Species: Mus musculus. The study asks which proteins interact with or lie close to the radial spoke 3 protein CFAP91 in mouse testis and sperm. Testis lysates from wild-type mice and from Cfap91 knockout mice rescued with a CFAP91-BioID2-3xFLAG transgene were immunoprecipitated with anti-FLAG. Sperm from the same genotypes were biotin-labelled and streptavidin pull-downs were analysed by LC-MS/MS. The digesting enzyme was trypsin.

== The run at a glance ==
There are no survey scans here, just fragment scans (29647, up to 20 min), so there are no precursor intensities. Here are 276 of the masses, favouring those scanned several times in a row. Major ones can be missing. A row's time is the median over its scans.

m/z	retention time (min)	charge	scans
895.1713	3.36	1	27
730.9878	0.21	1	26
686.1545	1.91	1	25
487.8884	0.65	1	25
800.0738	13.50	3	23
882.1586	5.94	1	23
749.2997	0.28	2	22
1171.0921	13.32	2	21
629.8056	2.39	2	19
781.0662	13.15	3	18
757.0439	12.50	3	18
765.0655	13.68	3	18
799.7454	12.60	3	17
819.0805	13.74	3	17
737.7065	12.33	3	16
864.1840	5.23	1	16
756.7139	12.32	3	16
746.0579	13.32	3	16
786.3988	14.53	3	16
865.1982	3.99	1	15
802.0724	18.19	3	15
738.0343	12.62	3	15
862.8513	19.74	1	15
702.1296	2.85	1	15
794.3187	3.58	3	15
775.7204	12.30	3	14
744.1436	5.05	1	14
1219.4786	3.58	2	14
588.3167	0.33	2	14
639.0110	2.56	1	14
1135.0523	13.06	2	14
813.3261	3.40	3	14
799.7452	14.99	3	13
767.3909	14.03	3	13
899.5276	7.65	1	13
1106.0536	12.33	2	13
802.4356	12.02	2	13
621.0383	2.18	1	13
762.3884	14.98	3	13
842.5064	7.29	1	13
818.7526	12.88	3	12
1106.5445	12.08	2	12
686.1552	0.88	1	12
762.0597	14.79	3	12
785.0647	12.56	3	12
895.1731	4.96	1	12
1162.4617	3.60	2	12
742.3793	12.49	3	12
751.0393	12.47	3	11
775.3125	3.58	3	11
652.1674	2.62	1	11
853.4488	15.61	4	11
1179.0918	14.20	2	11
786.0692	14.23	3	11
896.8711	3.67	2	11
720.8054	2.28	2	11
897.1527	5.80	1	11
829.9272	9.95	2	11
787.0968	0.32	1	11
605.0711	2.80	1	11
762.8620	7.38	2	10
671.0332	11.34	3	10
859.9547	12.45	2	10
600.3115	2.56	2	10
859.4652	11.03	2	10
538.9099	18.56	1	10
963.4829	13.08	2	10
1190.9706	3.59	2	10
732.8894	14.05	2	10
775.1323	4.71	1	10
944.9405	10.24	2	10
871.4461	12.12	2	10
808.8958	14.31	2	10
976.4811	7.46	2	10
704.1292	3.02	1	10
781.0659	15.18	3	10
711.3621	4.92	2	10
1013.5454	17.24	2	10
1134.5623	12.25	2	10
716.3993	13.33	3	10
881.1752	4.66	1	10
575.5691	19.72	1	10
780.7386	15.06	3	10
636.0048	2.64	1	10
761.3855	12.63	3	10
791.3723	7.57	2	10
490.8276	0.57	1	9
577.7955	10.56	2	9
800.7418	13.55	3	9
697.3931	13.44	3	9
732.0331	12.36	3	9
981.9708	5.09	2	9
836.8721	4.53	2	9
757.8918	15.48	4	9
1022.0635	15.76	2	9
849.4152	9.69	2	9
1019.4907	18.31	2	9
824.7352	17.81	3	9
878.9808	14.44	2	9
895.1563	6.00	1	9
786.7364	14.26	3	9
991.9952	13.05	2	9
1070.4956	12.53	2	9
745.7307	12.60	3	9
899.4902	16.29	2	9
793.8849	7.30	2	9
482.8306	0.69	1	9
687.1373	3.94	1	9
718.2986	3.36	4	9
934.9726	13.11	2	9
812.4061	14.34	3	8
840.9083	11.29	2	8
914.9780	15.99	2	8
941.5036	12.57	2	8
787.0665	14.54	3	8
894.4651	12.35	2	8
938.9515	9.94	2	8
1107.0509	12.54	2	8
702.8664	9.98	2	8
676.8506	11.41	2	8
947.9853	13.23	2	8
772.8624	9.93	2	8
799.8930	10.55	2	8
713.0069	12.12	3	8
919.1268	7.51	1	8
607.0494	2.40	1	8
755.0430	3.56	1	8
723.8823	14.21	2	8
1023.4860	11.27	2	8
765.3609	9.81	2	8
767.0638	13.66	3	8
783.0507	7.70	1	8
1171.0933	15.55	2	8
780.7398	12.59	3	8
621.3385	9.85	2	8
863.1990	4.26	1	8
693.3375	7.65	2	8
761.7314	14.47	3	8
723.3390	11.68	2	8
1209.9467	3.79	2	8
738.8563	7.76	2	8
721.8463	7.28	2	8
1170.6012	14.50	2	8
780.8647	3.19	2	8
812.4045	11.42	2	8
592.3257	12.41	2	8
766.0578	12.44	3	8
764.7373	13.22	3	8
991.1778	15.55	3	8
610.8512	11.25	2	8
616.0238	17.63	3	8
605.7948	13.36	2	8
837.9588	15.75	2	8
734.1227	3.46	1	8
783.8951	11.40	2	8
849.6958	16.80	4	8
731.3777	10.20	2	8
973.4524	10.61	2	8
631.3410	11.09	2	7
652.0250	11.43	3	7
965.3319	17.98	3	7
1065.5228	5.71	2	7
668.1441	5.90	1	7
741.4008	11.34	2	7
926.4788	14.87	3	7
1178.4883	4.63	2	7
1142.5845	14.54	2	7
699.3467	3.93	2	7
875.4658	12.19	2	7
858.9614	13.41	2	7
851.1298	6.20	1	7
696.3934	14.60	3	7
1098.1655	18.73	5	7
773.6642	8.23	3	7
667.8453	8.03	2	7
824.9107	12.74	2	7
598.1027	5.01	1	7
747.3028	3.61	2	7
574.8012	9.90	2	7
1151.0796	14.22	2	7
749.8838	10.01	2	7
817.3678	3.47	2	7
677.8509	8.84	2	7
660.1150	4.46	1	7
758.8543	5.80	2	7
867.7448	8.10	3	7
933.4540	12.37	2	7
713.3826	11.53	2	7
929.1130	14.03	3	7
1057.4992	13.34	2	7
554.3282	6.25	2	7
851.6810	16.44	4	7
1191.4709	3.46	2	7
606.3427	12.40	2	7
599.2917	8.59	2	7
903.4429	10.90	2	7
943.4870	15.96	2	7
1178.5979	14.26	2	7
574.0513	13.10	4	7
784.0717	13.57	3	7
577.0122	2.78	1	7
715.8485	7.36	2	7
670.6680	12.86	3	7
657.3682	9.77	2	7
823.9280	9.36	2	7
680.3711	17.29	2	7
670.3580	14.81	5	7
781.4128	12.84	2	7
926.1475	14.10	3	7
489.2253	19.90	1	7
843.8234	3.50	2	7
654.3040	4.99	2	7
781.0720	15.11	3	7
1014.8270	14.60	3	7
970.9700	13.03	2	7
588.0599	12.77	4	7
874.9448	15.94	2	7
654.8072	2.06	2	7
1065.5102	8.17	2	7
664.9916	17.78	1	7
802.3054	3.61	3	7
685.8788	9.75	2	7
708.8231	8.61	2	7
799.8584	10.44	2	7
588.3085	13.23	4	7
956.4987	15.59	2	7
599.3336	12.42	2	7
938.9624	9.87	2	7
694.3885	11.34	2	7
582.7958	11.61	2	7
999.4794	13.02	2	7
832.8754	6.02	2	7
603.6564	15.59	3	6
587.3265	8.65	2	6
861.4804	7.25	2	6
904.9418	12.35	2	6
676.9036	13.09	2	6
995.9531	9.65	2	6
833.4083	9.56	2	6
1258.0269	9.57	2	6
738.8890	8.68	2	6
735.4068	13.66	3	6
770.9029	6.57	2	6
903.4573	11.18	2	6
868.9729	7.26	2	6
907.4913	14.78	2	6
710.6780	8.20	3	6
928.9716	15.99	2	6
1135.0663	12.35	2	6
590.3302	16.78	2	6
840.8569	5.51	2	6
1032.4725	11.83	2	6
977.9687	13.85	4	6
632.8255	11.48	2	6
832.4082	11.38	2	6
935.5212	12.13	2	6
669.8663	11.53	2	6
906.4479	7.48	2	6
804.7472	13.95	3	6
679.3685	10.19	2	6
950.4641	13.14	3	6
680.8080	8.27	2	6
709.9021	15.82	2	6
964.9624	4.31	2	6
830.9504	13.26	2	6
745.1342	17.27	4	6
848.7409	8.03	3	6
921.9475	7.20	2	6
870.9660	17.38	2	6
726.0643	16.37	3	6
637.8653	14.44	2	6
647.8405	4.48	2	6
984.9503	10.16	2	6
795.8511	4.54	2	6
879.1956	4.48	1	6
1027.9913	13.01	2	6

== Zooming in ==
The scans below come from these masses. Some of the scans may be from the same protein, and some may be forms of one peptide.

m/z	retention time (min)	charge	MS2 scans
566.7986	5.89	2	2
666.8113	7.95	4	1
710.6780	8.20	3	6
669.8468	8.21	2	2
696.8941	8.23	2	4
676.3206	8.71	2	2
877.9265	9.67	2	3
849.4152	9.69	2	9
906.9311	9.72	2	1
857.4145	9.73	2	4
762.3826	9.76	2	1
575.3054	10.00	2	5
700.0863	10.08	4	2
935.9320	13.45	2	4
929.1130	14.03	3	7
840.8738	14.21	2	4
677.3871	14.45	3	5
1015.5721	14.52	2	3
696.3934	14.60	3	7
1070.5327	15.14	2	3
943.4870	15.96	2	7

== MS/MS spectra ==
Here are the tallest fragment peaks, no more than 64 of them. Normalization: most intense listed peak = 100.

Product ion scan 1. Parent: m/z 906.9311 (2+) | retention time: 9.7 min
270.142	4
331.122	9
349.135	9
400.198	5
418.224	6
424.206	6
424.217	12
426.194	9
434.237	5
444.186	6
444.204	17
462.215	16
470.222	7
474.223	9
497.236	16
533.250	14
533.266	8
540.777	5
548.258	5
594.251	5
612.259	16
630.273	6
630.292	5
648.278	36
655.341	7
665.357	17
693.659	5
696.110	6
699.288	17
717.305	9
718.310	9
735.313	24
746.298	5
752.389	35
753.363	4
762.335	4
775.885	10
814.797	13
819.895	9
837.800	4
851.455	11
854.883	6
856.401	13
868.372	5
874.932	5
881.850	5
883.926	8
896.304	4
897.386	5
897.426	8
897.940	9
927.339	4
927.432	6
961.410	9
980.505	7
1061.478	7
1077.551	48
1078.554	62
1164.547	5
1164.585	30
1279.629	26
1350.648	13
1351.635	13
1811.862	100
Annotation: y9 1078.554; b7 648.278; b8 735.313; b5-H2O 444.204; b5 462.215; b6 533.250; y12 1351.635; precursor-H2O^2 897.940; b8-H2O 717.305; b4-H2O 331.122; y15^2 819.895; b10 961.410; b4 349.135; b7-H2O 630.273; y16-NH3^2 854.883; y6 753.363
Peptide: SSSSLADSPEVSQIYKD
Chance of being right: 0.99
From: Cilia- and flagella-associated protein 251 (Cfap251, E9Q743)

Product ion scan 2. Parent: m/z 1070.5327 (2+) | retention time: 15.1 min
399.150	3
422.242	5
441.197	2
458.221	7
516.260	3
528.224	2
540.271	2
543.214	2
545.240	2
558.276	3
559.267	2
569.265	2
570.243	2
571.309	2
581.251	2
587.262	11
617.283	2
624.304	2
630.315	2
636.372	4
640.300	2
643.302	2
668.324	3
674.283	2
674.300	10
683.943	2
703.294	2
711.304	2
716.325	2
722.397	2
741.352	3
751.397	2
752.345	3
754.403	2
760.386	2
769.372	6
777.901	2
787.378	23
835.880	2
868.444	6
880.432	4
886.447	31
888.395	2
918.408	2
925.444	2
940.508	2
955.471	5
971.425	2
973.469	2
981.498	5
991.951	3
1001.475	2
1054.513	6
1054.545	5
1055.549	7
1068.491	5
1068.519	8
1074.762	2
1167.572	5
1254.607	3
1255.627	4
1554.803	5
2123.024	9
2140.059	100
Annotation: precursor 2140.059; b9 886.447; b8 787.378; b6 587.262; b7 674.300; y9 1068.519; b5 458.221; b11-H2O 13C 1055.549; b8-H2O 769.372; b9-H2O 868.444; y8 981.498; b11-H2O 1054.545; y10 1167.572; b10-H2O 955.471; y3 422.242; y5 636.372; y7 880.432; y11 1254.607; b10 973.469; a6 559.267; b6-H2O 569.265; y6 751.397
Peptide: GLSAEESLVSVSTEDTLFQK
Chance of being right: 0.99
From: Cilia- and flagella-associated protein 251 (Cfap251, E9Q743)

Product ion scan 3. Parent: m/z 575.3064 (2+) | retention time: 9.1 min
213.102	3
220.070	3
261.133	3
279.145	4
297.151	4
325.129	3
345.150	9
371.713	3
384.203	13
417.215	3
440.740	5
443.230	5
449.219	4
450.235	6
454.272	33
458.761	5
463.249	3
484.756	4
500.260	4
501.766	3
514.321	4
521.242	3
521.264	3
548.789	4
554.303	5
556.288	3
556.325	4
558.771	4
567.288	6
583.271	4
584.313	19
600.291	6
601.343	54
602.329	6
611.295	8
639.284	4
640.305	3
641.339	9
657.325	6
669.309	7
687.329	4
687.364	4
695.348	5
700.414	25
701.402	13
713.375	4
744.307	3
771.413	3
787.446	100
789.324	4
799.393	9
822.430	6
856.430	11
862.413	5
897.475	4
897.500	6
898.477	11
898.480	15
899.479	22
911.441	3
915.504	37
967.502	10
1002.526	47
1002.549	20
Annotation: y6 787.446; y4 601.343; y8 1002.526; y7 915.504; y3 454.272; y5 700.414; y4-NH3 584.313; y7-NH3 898.477; b3-H2O 345.150; y7-H2O 897.500; VFH(+57.02)L internal 554.303; y8^2 501.766
Peptide: FSQSVFH(+57.02)LK
Chance of being right: 0.70
Could also be: something unlisted 0.30
From: Cilia- and flagella-associated protein 251 (Cfap251, E9Q743), if the peptide is right

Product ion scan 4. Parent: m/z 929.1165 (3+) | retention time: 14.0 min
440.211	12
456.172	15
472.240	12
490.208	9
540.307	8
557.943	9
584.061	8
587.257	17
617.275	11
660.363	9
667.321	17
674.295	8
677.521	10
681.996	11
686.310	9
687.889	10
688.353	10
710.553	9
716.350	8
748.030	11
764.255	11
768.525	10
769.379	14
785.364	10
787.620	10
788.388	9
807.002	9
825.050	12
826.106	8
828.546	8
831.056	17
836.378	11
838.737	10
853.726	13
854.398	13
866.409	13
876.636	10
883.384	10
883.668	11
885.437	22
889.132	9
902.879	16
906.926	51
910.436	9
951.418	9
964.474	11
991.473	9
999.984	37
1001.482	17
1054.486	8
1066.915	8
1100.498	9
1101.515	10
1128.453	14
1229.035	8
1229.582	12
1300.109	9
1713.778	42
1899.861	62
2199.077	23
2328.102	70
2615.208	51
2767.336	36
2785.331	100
Annotation: precursor 2785.331; y20 2328.102; y16 1899.861; y15^2 906.926; y23 2615.208; y14 1713.778; y17^2 999.984; y19 2199.077; b6 587.257; b8-H2O 769.379; b5-H2O 440.211; y17-NH3^2 991.473; b7 674.295
Peptide: GLSAEESLVSVSTEDTLFQKE(+57.02)EDSK
Chance of being right: 0.05
Could also be: GLSAEESLVSVSTEDTLFQKEE(+57.02)DSK 0.05; GLSAEESLVSVSTEDTLFQKEED(+57.02)SK 0.05; GLSAEESLVSVSTED(+57.02)TLFQKEEDSK 0.05; something unlisted 0.80
From: Cilia- and flagella-associated protein 251 (Cfap251, E9Q743), if the peptide is right

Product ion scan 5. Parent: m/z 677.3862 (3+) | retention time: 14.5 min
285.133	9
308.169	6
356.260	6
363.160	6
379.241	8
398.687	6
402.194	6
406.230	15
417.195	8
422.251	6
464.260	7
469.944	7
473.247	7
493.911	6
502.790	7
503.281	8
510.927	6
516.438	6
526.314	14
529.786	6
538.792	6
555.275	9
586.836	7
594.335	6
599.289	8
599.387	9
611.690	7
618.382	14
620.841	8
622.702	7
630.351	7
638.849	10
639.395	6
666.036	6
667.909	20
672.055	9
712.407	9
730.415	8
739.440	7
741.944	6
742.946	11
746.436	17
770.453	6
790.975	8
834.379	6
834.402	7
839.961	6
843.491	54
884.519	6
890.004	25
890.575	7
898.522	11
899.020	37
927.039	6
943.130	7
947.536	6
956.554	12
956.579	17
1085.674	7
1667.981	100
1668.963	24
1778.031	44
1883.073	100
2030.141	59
Annotation: y17 1883.073; y15 1667.981; precursor 2030.141; y8 843.491; y16-H2O 1778.031; y16-NH3^2 890.004; y12^2 667.909; y7 746.436; y9 956.579; y4 406.230; y6 618.382; FHLK internal 526.314; y16^2 898.522; FH internal 285.133; y11^2 599.387; y14^2 790.975; HLK internal 379.241; b7^2 417.195; y8^2 422.251; b3 363.160; b10^2 594.335
Peptide: FSQSVFHLKLPQVLSATK
Chance of being right: 0.99
From: Cilia- and flagella-associated protein 251 (Cfap251, E9Q743)

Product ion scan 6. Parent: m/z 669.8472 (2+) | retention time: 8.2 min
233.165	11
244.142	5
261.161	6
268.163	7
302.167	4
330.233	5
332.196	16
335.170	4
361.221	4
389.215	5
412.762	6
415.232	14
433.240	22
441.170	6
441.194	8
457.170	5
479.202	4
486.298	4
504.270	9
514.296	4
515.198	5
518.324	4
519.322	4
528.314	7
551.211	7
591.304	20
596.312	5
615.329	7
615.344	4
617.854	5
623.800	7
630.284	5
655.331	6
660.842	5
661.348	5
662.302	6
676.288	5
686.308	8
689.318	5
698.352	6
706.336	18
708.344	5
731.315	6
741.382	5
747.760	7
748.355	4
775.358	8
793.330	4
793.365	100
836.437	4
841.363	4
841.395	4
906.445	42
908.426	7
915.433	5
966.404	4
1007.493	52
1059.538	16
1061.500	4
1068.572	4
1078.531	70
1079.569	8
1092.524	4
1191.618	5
Annotation: -
Peptide: unknown

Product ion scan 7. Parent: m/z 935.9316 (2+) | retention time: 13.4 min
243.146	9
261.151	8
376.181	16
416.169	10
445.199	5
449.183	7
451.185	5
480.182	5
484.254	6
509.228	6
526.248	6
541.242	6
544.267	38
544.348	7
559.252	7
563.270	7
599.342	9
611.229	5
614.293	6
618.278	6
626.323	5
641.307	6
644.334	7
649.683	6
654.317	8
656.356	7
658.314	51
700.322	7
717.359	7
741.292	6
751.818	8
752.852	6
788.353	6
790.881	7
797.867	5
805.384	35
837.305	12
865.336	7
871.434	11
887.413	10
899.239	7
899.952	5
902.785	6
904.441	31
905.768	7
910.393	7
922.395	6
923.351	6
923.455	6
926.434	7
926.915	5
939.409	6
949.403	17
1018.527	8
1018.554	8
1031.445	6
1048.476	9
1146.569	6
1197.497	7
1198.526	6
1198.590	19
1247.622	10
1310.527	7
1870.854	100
Annotation: precursor 1870.854; y6 658.314; y5 544.267; y7 805.384; y8 904.441; b8-H2O 949.403; y3 376.181; b7-NH3 837.305; y8-NH3 887.413; b9-H2O 1048.476; y2-H2O 243.146; y2 261.151; y13-NH3^2 752.852; y7-NH3 788.353; precursor-H2O^2 926.915
Peptide: EYGFQDNLVFNPAN(+0.98)NK
Chance of being right: 0.75
Could also be: EYGFQDNLVFNPANN(+0.98)K 0.05; something unlisted 0.20
From: Cilia- and flagella-associated protein 251 (Cfap251, E9Q743), if the peptide is right

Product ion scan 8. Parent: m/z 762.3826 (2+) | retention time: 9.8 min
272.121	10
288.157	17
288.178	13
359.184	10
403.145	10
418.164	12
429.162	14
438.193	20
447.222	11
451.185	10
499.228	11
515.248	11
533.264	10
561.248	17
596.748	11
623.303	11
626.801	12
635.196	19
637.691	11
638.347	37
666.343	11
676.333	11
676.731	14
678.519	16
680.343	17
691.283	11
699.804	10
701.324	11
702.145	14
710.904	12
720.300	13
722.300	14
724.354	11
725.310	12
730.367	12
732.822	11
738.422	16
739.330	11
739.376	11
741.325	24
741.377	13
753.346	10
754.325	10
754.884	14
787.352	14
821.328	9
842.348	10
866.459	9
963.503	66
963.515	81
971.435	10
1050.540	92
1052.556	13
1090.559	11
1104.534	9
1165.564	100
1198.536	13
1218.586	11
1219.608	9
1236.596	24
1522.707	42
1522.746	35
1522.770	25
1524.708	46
Annotation: y10 1165.564; y9 1050.540; y8 963.515; y5 638.347; y11 1236.596; b3 288.157; b6 561.248; b8 787.352; DSPE internal 429.162; y12-H2O^2 666.343; y11-H2O 1218.586; b4 359.184; y7 866.459
Peptide: SSLADSPEVSQIYK
Chance of being right: 0.99
From: Cilia- and flagella-associated protein 251 (Cfap251, E9Q743)

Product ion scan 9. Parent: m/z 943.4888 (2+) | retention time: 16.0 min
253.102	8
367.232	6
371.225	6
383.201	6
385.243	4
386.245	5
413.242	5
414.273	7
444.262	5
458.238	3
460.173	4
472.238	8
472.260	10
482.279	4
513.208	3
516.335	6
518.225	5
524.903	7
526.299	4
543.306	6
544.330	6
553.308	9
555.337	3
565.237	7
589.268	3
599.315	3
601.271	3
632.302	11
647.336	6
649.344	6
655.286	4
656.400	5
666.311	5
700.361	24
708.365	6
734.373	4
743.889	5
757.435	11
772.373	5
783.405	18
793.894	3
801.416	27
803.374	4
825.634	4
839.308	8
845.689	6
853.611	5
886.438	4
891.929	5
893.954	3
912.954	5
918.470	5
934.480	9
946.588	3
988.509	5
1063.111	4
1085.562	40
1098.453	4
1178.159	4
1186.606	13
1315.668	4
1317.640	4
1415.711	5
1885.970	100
Annotation: precursor 1885.970; y9 1085.562; b7 801.416; b6 700.361; b7-H2O 783.405; y10 1186.606; y6 757.435; b4 472.260; precursor-H2O^2 934.480; b5-H2O 553.308; y4 543.306; b3-H2O 383.201; a4 444.262; y5 656.400; y8 988.509; y13-H2O^2 734.373; y11 1315.668; TLAV internal 385.243
Peptide: WTLAVETPAC(+57.02)TLE(+57.02)LPK
Chance of being right: 0.30
Could also be: WTLAVETPAC(+57.02)TLELPK(+57.02) 0.10; something unlisted 0.60
From: Cilia- and flagella-associated protein 251 (Cfap251, E9Q743), if the peptide is right

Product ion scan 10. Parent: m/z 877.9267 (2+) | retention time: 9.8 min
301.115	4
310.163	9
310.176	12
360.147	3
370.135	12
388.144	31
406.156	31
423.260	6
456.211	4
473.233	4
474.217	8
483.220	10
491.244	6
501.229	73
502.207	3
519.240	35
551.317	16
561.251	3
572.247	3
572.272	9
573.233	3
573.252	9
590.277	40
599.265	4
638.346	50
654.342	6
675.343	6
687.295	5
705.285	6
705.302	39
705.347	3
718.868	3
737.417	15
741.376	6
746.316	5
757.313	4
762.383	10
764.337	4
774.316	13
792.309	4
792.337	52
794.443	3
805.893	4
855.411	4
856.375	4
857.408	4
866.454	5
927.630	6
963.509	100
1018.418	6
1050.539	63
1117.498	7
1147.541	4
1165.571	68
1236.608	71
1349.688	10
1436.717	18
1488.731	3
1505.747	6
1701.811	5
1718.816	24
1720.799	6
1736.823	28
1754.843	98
Compared with scan 8, the neutral mass is about 231.09 Da heavier. The peaks in common include scan 8's y5, y7, y8, y9, y10 and y11. Moved by the same mass: that scan's b3 to 519.240 (b5 here), b4 to 590.277 (b6 here), b6 to 792.337 (b8 here), b8 to 1018.418 (b10 here).
Annotation: y8 963.509; precursor 1754.843; b5-H2O 501.229; y11 1236.608; y10 1165.571; y9 1050.539; b8 792.337; y5 638.346; b6 590.277; b7 705.302; b5 519.240; b4 406.156; b4-H2O 388.144; y13 1436.717; y4 551.317; y6 737.417; b8-H2O 774.316; y2 310.176; y12 1349.688; y14^2 762.383; b6-H2O 572.272; b11 1117.498; PEVSQI internal 654.342; b10 1018.418; y12^2 675.343; y14-H2O 1505.747; y3 423.260; a5 491.244; y7 866.454; b7-H2O 687.295; b3-H2O 301.115; a8 764.337; y10-H2O 1147.541; y15^2 805.893; y13^2 718.868
Peptide: (+57.02)-SSSSLADSPEVSQIYK
Chance of being right: 0.85
Could also be: something unlisted 0.15
From: Cilia- and flagella-associated protein 251 (Cfap251, E9Q743)

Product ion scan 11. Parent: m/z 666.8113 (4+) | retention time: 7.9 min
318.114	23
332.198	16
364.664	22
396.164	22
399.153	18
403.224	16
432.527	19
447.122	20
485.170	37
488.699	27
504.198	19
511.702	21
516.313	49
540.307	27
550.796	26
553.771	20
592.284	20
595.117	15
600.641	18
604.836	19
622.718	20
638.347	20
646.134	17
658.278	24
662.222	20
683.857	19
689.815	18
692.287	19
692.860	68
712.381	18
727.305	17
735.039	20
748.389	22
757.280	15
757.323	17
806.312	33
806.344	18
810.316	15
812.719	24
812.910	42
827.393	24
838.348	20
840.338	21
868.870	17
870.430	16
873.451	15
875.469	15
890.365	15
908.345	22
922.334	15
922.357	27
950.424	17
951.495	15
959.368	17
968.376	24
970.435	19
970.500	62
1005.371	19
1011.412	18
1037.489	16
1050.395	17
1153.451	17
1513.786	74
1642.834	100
Annotation: y15 1642.834; y14 1513.786; y5 516.313; y15-H2O^2 812.910; y14-H2O^2 748.389; b9^2 511.702; b4-NH3 447.122; b9-NH3 1005.371; y13-H2O^2 683.857; y11-H2O^2 604.836; b7 806.344; y3 332.198; y4 403.224; y8 873.451
Peptide: DNSM(+15.99)KVDDTEEASQKPEDILAQGK
Chance of being right: 0.90
From: Cilia- and flagella-associated protein 251 (Cfap251, E9Q743)

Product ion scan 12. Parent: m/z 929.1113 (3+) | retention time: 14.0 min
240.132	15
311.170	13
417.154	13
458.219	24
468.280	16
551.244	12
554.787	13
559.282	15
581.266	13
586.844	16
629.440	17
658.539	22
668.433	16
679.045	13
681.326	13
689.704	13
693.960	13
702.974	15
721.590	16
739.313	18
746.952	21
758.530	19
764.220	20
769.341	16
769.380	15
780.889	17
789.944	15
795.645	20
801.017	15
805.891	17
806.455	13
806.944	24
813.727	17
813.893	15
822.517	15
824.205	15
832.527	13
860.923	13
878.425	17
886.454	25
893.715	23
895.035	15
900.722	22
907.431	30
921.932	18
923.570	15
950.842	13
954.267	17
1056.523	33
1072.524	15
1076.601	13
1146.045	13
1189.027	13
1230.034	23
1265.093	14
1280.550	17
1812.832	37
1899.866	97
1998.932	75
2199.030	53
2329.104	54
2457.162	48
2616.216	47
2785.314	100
Annotation: precursor 2785.314; y16 1899.866; y17 1998.932; y19 2199.030; y21 2457.162; y15 1812.832; y18^2 1056.523; b9 886.454; b5 458.219; b11 1072.524; b3-H2O 240.132; y13^2 813.893; b8-H2O 769.380; b4-H2O 311.170; b21-NH3^2 1146.045
Peptide: GLSAEESLVSVSTEDTLFQKE(+57.02)EDSK
Chance of being right: 0.05
Could also be: GLSAEESLVSVSTEDTLFQKEE(+57.02)DSK 0.05; GLSAEESLVSVSTEDTLFQKEED(+57.02)SK 0.05; GLSAEESLVSVSTED(+57.02)TLFQKEEDSK 0.05; something unlisted 0.80
From: Cilia- and flagella-associated protein 251 (Cfap251, E9Q743), if the peptide is right

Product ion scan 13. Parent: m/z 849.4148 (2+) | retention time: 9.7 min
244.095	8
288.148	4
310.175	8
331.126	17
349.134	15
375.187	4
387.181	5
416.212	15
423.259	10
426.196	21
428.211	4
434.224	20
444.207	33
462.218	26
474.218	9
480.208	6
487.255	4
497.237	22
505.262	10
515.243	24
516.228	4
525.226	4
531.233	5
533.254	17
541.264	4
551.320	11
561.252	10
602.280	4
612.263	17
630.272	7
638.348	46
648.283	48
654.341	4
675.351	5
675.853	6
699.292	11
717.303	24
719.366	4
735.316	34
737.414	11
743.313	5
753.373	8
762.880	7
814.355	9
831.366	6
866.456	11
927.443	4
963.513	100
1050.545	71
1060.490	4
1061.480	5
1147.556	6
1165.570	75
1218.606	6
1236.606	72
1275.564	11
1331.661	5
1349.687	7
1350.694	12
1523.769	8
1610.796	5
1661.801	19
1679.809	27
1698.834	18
Relative to scan 10, this peptide measures about 57.02 Da lighter. Recurring here: scan 10's y6, y7, y8, y9, y10, y11, y12 and y12^2. Shifted by that mass: that scan's b4 to 349.134, b5 to 462.218, b6 to 533.254, b7 to 648.283, b8 to 735.316.
Annotation: y8 963.513; y10 1165.570; y11 1236.606; y9 1050.545; b7 648.283; y5 638.348; b8 735.316; b5-H2O 444.207; b5 462.218; b6-H2O 515.243; b8-H2O 717.303; a5 434.224; b4-H2O 331.126; b6 533.254; b4 349.134; y6 737.414; y7 866.456; y4 551.320; b13 1275.564; y3 423.259; a6 505.262; b9-H2O 814.355; y2 310.175; y14 1523.769; y14-H2O^2 753.373; b3-H2O 244.095; b7-H2O 630.272; y12 1349.687; y10-H2O 1147.556; y12^2 13C 675.853; y11-H2O 1218.606; y15 1610.796; y12^2 675.351; SSSL internal 375.187; PEVSQI internal 654.341; PEVSQ internal 541.264; b11 1060.490
Peptide: SSSSLADSPEVSQIYK
Chance of being right: 0.99
From: Cilia- and flagella-associated protein 251 (Cfap251, E9Q743)

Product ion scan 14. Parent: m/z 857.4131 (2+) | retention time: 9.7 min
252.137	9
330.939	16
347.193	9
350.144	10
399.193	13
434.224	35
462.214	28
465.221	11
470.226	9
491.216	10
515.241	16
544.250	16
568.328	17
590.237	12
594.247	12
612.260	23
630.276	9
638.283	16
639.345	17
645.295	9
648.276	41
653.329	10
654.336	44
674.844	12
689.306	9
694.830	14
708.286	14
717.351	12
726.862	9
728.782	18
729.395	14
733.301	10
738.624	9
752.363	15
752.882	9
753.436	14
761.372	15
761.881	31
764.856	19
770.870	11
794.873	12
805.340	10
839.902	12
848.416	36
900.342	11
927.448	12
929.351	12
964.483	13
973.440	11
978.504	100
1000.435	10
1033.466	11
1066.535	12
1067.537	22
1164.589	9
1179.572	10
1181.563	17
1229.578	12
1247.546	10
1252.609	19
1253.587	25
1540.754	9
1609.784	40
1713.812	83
Annotation: -
Peptide: no peptide assigned

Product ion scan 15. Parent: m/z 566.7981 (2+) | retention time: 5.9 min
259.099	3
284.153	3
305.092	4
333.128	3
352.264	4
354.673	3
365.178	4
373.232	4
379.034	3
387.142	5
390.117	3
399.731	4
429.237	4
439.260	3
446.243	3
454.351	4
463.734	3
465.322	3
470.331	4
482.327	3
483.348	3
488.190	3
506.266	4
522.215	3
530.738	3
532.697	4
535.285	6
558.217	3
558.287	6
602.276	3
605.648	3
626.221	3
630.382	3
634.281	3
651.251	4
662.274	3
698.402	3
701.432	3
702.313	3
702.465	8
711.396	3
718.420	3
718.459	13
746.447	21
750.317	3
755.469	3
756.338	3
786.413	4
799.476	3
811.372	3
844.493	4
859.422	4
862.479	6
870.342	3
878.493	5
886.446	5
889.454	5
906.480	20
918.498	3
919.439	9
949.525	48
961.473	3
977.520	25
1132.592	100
Annotation: precursor 1132.592; a8 949.525; b8 977.520; b6 746.447; b7 906.480; a6 718.459; precursor-NH3^2 558.287; b7-NH3 889.454; y3 387.142; y5 651.251; y4 488.190
Peptide: RVILYTC(+57.02)AH
Chance of being right: 0.99
From: Cilia- and flagella-associated protein 251 (Cfap251, E9Q743)

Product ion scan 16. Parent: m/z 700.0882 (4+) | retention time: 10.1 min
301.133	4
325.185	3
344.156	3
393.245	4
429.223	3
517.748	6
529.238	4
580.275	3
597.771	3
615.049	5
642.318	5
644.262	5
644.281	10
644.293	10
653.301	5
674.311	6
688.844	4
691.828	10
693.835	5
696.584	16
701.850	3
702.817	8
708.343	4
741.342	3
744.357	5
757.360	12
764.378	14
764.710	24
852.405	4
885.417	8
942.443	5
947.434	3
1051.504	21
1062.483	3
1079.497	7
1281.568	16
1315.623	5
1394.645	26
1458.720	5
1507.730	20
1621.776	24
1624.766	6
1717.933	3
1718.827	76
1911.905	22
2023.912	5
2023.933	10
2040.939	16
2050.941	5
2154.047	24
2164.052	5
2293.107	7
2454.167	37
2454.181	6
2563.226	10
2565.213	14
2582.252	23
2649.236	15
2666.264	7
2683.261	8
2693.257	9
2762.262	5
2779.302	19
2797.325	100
Annotation: precursor 2797.325; y14 1718.827; y11 1394.645; y13 1621.776; y18 2154.047; y19^3 13C 764.710; y21 2582.252; a9 1051.504; y12 1507.730; y17 2040.939; y10 1281.568; y19^3 764.378; y21-NH3 2565.213; b6 757.360; b5 644.281; y17-NH3 2023.933; y22 2683.261; b7 885.417; y22-NH3 2666.264; b9 1079.497; y20 2454.181; y8^2 517.748; y6-NH3 744.357; b8 942.443; b12-NH3^2 693.835; PNI internal 325.185; b9-NH3 1062.483; y3-NH3 429.223; y9^2 597.771; b3 344.156; b10-NH3^2 580.275
Peptide: NTQYHLQGHPNIISC(+57.02)LC(+57.02)VSEDRR
Chance of being right: 0.99
From: Cilia- and flagella-associated protein 251 (Cfap251, E9Q743)

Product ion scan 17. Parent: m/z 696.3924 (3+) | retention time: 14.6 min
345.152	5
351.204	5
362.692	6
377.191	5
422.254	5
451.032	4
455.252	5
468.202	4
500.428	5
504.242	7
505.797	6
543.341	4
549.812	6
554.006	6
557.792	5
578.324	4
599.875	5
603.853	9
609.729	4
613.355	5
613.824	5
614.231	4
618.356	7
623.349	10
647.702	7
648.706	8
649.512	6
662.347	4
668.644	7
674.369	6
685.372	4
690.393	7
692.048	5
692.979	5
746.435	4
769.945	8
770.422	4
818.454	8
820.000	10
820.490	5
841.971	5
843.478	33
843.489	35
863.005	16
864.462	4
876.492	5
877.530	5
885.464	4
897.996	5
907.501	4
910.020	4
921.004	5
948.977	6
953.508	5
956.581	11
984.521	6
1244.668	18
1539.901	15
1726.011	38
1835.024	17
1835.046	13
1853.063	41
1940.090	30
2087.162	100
Annotation: precursor 2087.162; y16 1853.063; y8 843.489; y17 1940.090; b10 1244.668; y15^2 863.005; y16-H2O 1835.046; y9 956.581; y13^2 769.945; y16^3 618.356; precursor-H2O^3 690.393; b9-NH3^2 557.792; y8^2 422.254; b15-NH3^2 876.492; b3-H2O 345.152; y7 746.435
Peptide: FSQSVFH(+57.02)LKLPQVLSATK
Chance of being right: 0.35
Could also be: FSQSVFHLK(+57.02)LPQVLSATK 0.05; something unlisted 0.60
From: Cilia- and flagella-associated protein 251 (Cfap251, E9Q743), if the peptide is right

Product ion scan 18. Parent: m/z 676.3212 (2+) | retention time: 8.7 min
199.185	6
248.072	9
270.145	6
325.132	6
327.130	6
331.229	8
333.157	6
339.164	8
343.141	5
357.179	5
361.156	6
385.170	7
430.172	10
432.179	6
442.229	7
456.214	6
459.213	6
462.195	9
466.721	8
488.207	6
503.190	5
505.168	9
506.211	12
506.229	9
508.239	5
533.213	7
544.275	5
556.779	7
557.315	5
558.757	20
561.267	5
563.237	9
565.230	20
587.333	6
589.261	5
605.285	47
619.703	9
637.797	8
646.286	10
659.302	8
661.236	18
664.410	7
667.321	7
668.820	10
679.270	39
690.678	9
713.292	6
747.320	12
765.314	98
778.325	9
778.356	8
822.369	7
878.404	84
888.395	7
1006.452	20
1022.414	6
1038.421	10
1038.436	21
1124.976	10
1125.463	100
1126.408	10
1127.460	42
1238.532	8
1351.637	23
Annotation: y9 1125.463; y6 765.314; y7 878.404; y5 605.285; precursor 1351.637; y8 1038.436; y6-H2O 747.320; y9^2 563.237; y4 506.229; SC(+57.02) internal 248.072; y10 1238.532; precursor-H2O^2 667.321; y4-H2O 488.207; ISC(+57.02) internal 361.156; b5 587.333; ISC(+57.02)-H2O internal 343.141
Peptide: IISC(+57.02)LC(+57.02)VSEDR
Chance of being right: 0.99
From: Cilia- and flagella-associated protein 251 (Cfap251, E9Q743)

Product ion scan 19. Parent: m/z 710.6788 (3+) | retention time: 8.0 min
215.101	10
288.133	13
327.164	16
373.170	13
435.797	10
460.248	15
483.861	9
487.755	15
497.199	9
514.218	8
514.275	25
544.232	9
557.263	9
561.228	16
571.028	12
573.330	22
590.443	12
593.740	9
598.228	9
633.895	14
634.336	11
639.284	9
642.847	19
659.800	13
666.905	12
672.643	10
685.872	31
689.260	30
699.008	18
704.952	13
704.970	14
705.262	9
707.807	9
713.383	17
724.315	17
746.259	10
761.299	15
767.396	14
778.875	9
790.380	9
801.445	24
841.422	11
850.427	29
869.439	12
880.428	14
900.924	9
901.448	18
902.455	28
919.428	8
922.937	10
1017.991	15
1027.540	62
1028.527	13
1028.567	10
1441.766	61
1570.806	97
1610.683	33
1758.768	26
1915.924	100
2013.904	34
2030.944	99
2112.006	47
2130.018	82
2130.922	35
Annotation: -
Peptide: unknown

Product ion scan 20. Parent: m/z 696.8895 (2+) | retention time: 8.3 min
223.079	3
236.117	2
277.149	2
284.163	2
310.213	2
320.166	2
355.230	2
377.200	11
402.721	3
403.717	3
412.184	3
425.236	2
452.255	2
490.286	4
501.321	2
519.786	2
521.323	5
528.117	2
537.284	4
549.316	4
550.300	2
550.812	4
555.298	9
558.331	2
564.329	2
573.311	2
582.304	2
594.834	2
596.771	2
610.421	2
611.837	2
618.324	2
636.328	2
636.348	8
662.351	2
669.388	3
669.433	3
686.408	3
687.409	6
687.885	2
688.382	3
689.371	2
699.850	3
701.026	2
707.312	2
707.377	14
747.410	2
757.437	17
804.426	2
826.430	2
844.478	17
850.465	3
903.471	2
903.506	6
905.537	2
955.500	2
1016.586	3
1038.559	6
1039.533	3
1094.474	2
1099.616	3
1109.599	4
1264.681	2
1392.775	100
Annotation: precursor 1392.775; y7 757.437; y8 844.478; b7 707.377; y3 377.200; y10^2 555.298; b6 636.348; b9 903.506; y9 1038.559; y4 490.286; y10 1109.599; b5 549.316; b8^2 402.721; b10 1016.586; b11-H2O 1099.616; y6-NH3 669.388; precursor-NH3^2 688.382; y6 686.408; b8 804.426; y9^2 519.786; b4 355.230; b6-H2O 618.324; precursor-H2O^2 687.885; PVL internal 310.213; b7-H2O 689.371; y11^2 611.837; b9^2 452.255
Peptide: GILAH(+57.02)SAPVLTEK
Chance of being right: 0.90
From: Cilia- and flagella-associated protein 251 (Cfap251, E9Q743)

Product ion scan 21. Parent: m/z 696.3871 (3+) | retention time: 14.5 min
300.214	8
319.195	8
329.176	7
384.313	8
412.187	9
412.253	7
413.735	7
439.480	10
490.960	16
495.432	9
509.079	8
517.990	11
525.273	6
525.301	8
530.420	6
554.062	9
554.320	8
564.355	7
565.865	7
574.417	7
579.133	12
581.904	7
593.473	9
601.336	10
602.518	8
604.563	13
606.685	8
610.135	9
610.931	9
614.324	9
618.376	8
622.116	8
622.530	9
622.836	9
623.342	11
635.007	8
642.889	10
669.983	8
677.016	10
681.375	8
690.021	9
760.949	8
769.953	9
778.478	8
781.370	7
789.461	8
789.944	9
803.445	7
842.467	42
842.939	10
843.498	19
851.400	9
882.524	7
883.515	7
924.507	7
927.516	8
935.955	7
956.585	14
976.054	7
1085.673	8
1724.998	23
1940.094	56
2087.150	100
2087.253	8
Annotation: precursor 2087.150; y17 1940.094; y15 1724.998; y8 843.498; y9 956.585; b10^2 13C 623.342; b10^2 622.836; y13^2 769.953; b10-NH3^2 614.324; y13-H2O^2 760.949; PQVLS internal 525.301; y6 618.376; y3 319.195; y8-NH3^2 413.735
Peptide: FSQSVFH(+57.02)LKLPQVLSATK
Chance of being right: 0.25
Could also be: (+57.02)-FSQSVFHLKLPQVLSATK 0.05; something unlisted 0.70
From: Cilia- and flagella-associated protein 251 (Cfap251, E9Q743), if the peptide is right

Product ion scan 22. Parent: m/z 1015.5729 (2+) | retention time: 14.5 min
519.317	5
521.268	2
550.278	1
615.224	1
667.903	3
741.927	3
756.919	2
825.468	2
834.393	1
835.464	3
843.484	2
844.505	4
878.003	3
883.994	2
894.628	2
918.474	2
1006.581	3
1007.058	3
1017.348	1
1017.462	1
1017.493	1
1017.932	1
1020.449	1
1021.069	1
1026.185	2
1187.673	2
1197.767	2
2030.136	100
Annotation: y5 519.317; precursor-H2O^2 1006.581; y12^2 667.903; precursor-NH3^2 1007.058; y8 843.484; y8-H2O 825.468; b10 1187.673; y11 1197.767
Peptide: FSQSVFHLKLPQVLSATK
Chance of being right: 0.60
Could also be: something unlisted 0.40
From: Cilia- and flagella-associated protein 251 (Cfap251, E9Q743), if the peptide is right

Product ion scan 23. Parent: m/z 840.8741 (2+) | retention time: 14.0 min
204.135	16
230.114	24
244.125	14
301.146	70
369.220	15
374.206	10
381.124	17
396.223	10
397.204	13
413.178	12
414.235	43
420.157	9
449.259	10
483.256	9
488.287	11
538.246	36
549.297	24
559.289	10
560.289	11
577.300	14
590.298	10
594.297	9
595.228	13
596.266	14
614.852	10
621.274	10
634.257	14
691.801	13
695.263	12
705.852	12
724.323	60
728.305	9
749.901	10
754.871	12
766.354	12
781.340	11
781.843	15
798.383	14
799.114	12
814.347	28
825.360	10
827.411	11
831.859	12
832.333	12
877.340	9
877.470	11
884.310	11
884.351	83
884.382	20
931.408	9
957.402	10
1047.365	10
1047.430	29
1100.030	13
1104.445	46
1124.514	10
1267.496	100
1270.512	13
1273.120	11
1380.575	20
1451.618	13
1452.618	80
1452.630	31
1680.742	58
Annotation: -
Peptide: no confident match

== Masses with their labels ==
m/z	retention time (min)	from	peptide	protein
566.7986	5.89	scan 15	RVILYTC(+57.02)AH	Cfap251
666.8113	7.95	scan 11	DNSM(+15.99)KVDDTEEASQKPEDILAQGK	Cfap251
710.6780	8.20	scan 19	unknown	-
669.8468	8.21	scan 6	unknown	-
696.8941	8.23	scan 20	GILAH(+57.02)SAPVLTEK	Cfap251
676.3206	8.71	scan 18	IISC(+57.02)LC(+57.02)VSEDR	Cfap251
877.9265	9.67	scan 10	(+57.02)-SSSSLADSPEVSQIYK	Cfap251
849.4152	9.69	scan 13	SSSSLADSPEVSQIYK	Cfap251
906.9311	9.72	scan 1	SSSSLADSPEVSQIYKD	Cfap251
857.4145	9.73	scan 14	unknown	-
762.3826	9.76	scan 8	SSLADSPEVSQIYK	Cfap251
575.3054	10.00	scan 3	FSQSVFH(+57.02)LK (uncertain)	Cfap251, if the peptide is right
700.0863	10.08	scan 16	NTQYHLQGHPNIISC(+57.02)LC(+57.02)VSEDRR	Cfap251
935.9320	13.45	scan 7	EYGFQDNLVFNPAN(+0.98)NK (uncertain)	Cfap251, if the peptide is right
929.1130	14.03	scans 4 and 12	GLSAEESLVSVSTEDTLFQKE(+57.02)EDSK (only a guess)	Cfap251, if the peptide is right
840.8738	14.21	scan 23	unknown	-
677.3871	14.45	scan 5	FSQSVFHLKLPQVLSATK	Cfap251
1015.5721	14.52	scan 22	FSQSVFHLKLPQVLSATK (uncertain)	Cfap251, if the peptide is right
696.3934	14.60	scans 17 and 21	FSQSVFH(+57.02)LKLPQVLSATK (only a guess)	Cfap251, if the peptide is right
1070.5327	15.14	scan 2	GLSAEESLVSVSTEDTLFQK	Cfap251
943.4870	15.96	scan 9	WTLAVETPAC(+57.02)TLE(+57.02)LPK (only a guess)	Cfap251, if the peptide is right

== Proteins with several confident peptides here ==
- Scans 1, 2, 5, 8, 10, 11, 13, 15, 16, 18 and 20: 10 peptides of Cilia- and flagella-associated protein 251 (Cfap251, E9Q743). These scans cover residues 314-353, 371-390, 421-429, 439-461, 577-589 and 598-615 of its 1299 residues. Scans 3, 4, 7, 9, 12, 17, 21 and 22 may belong here too.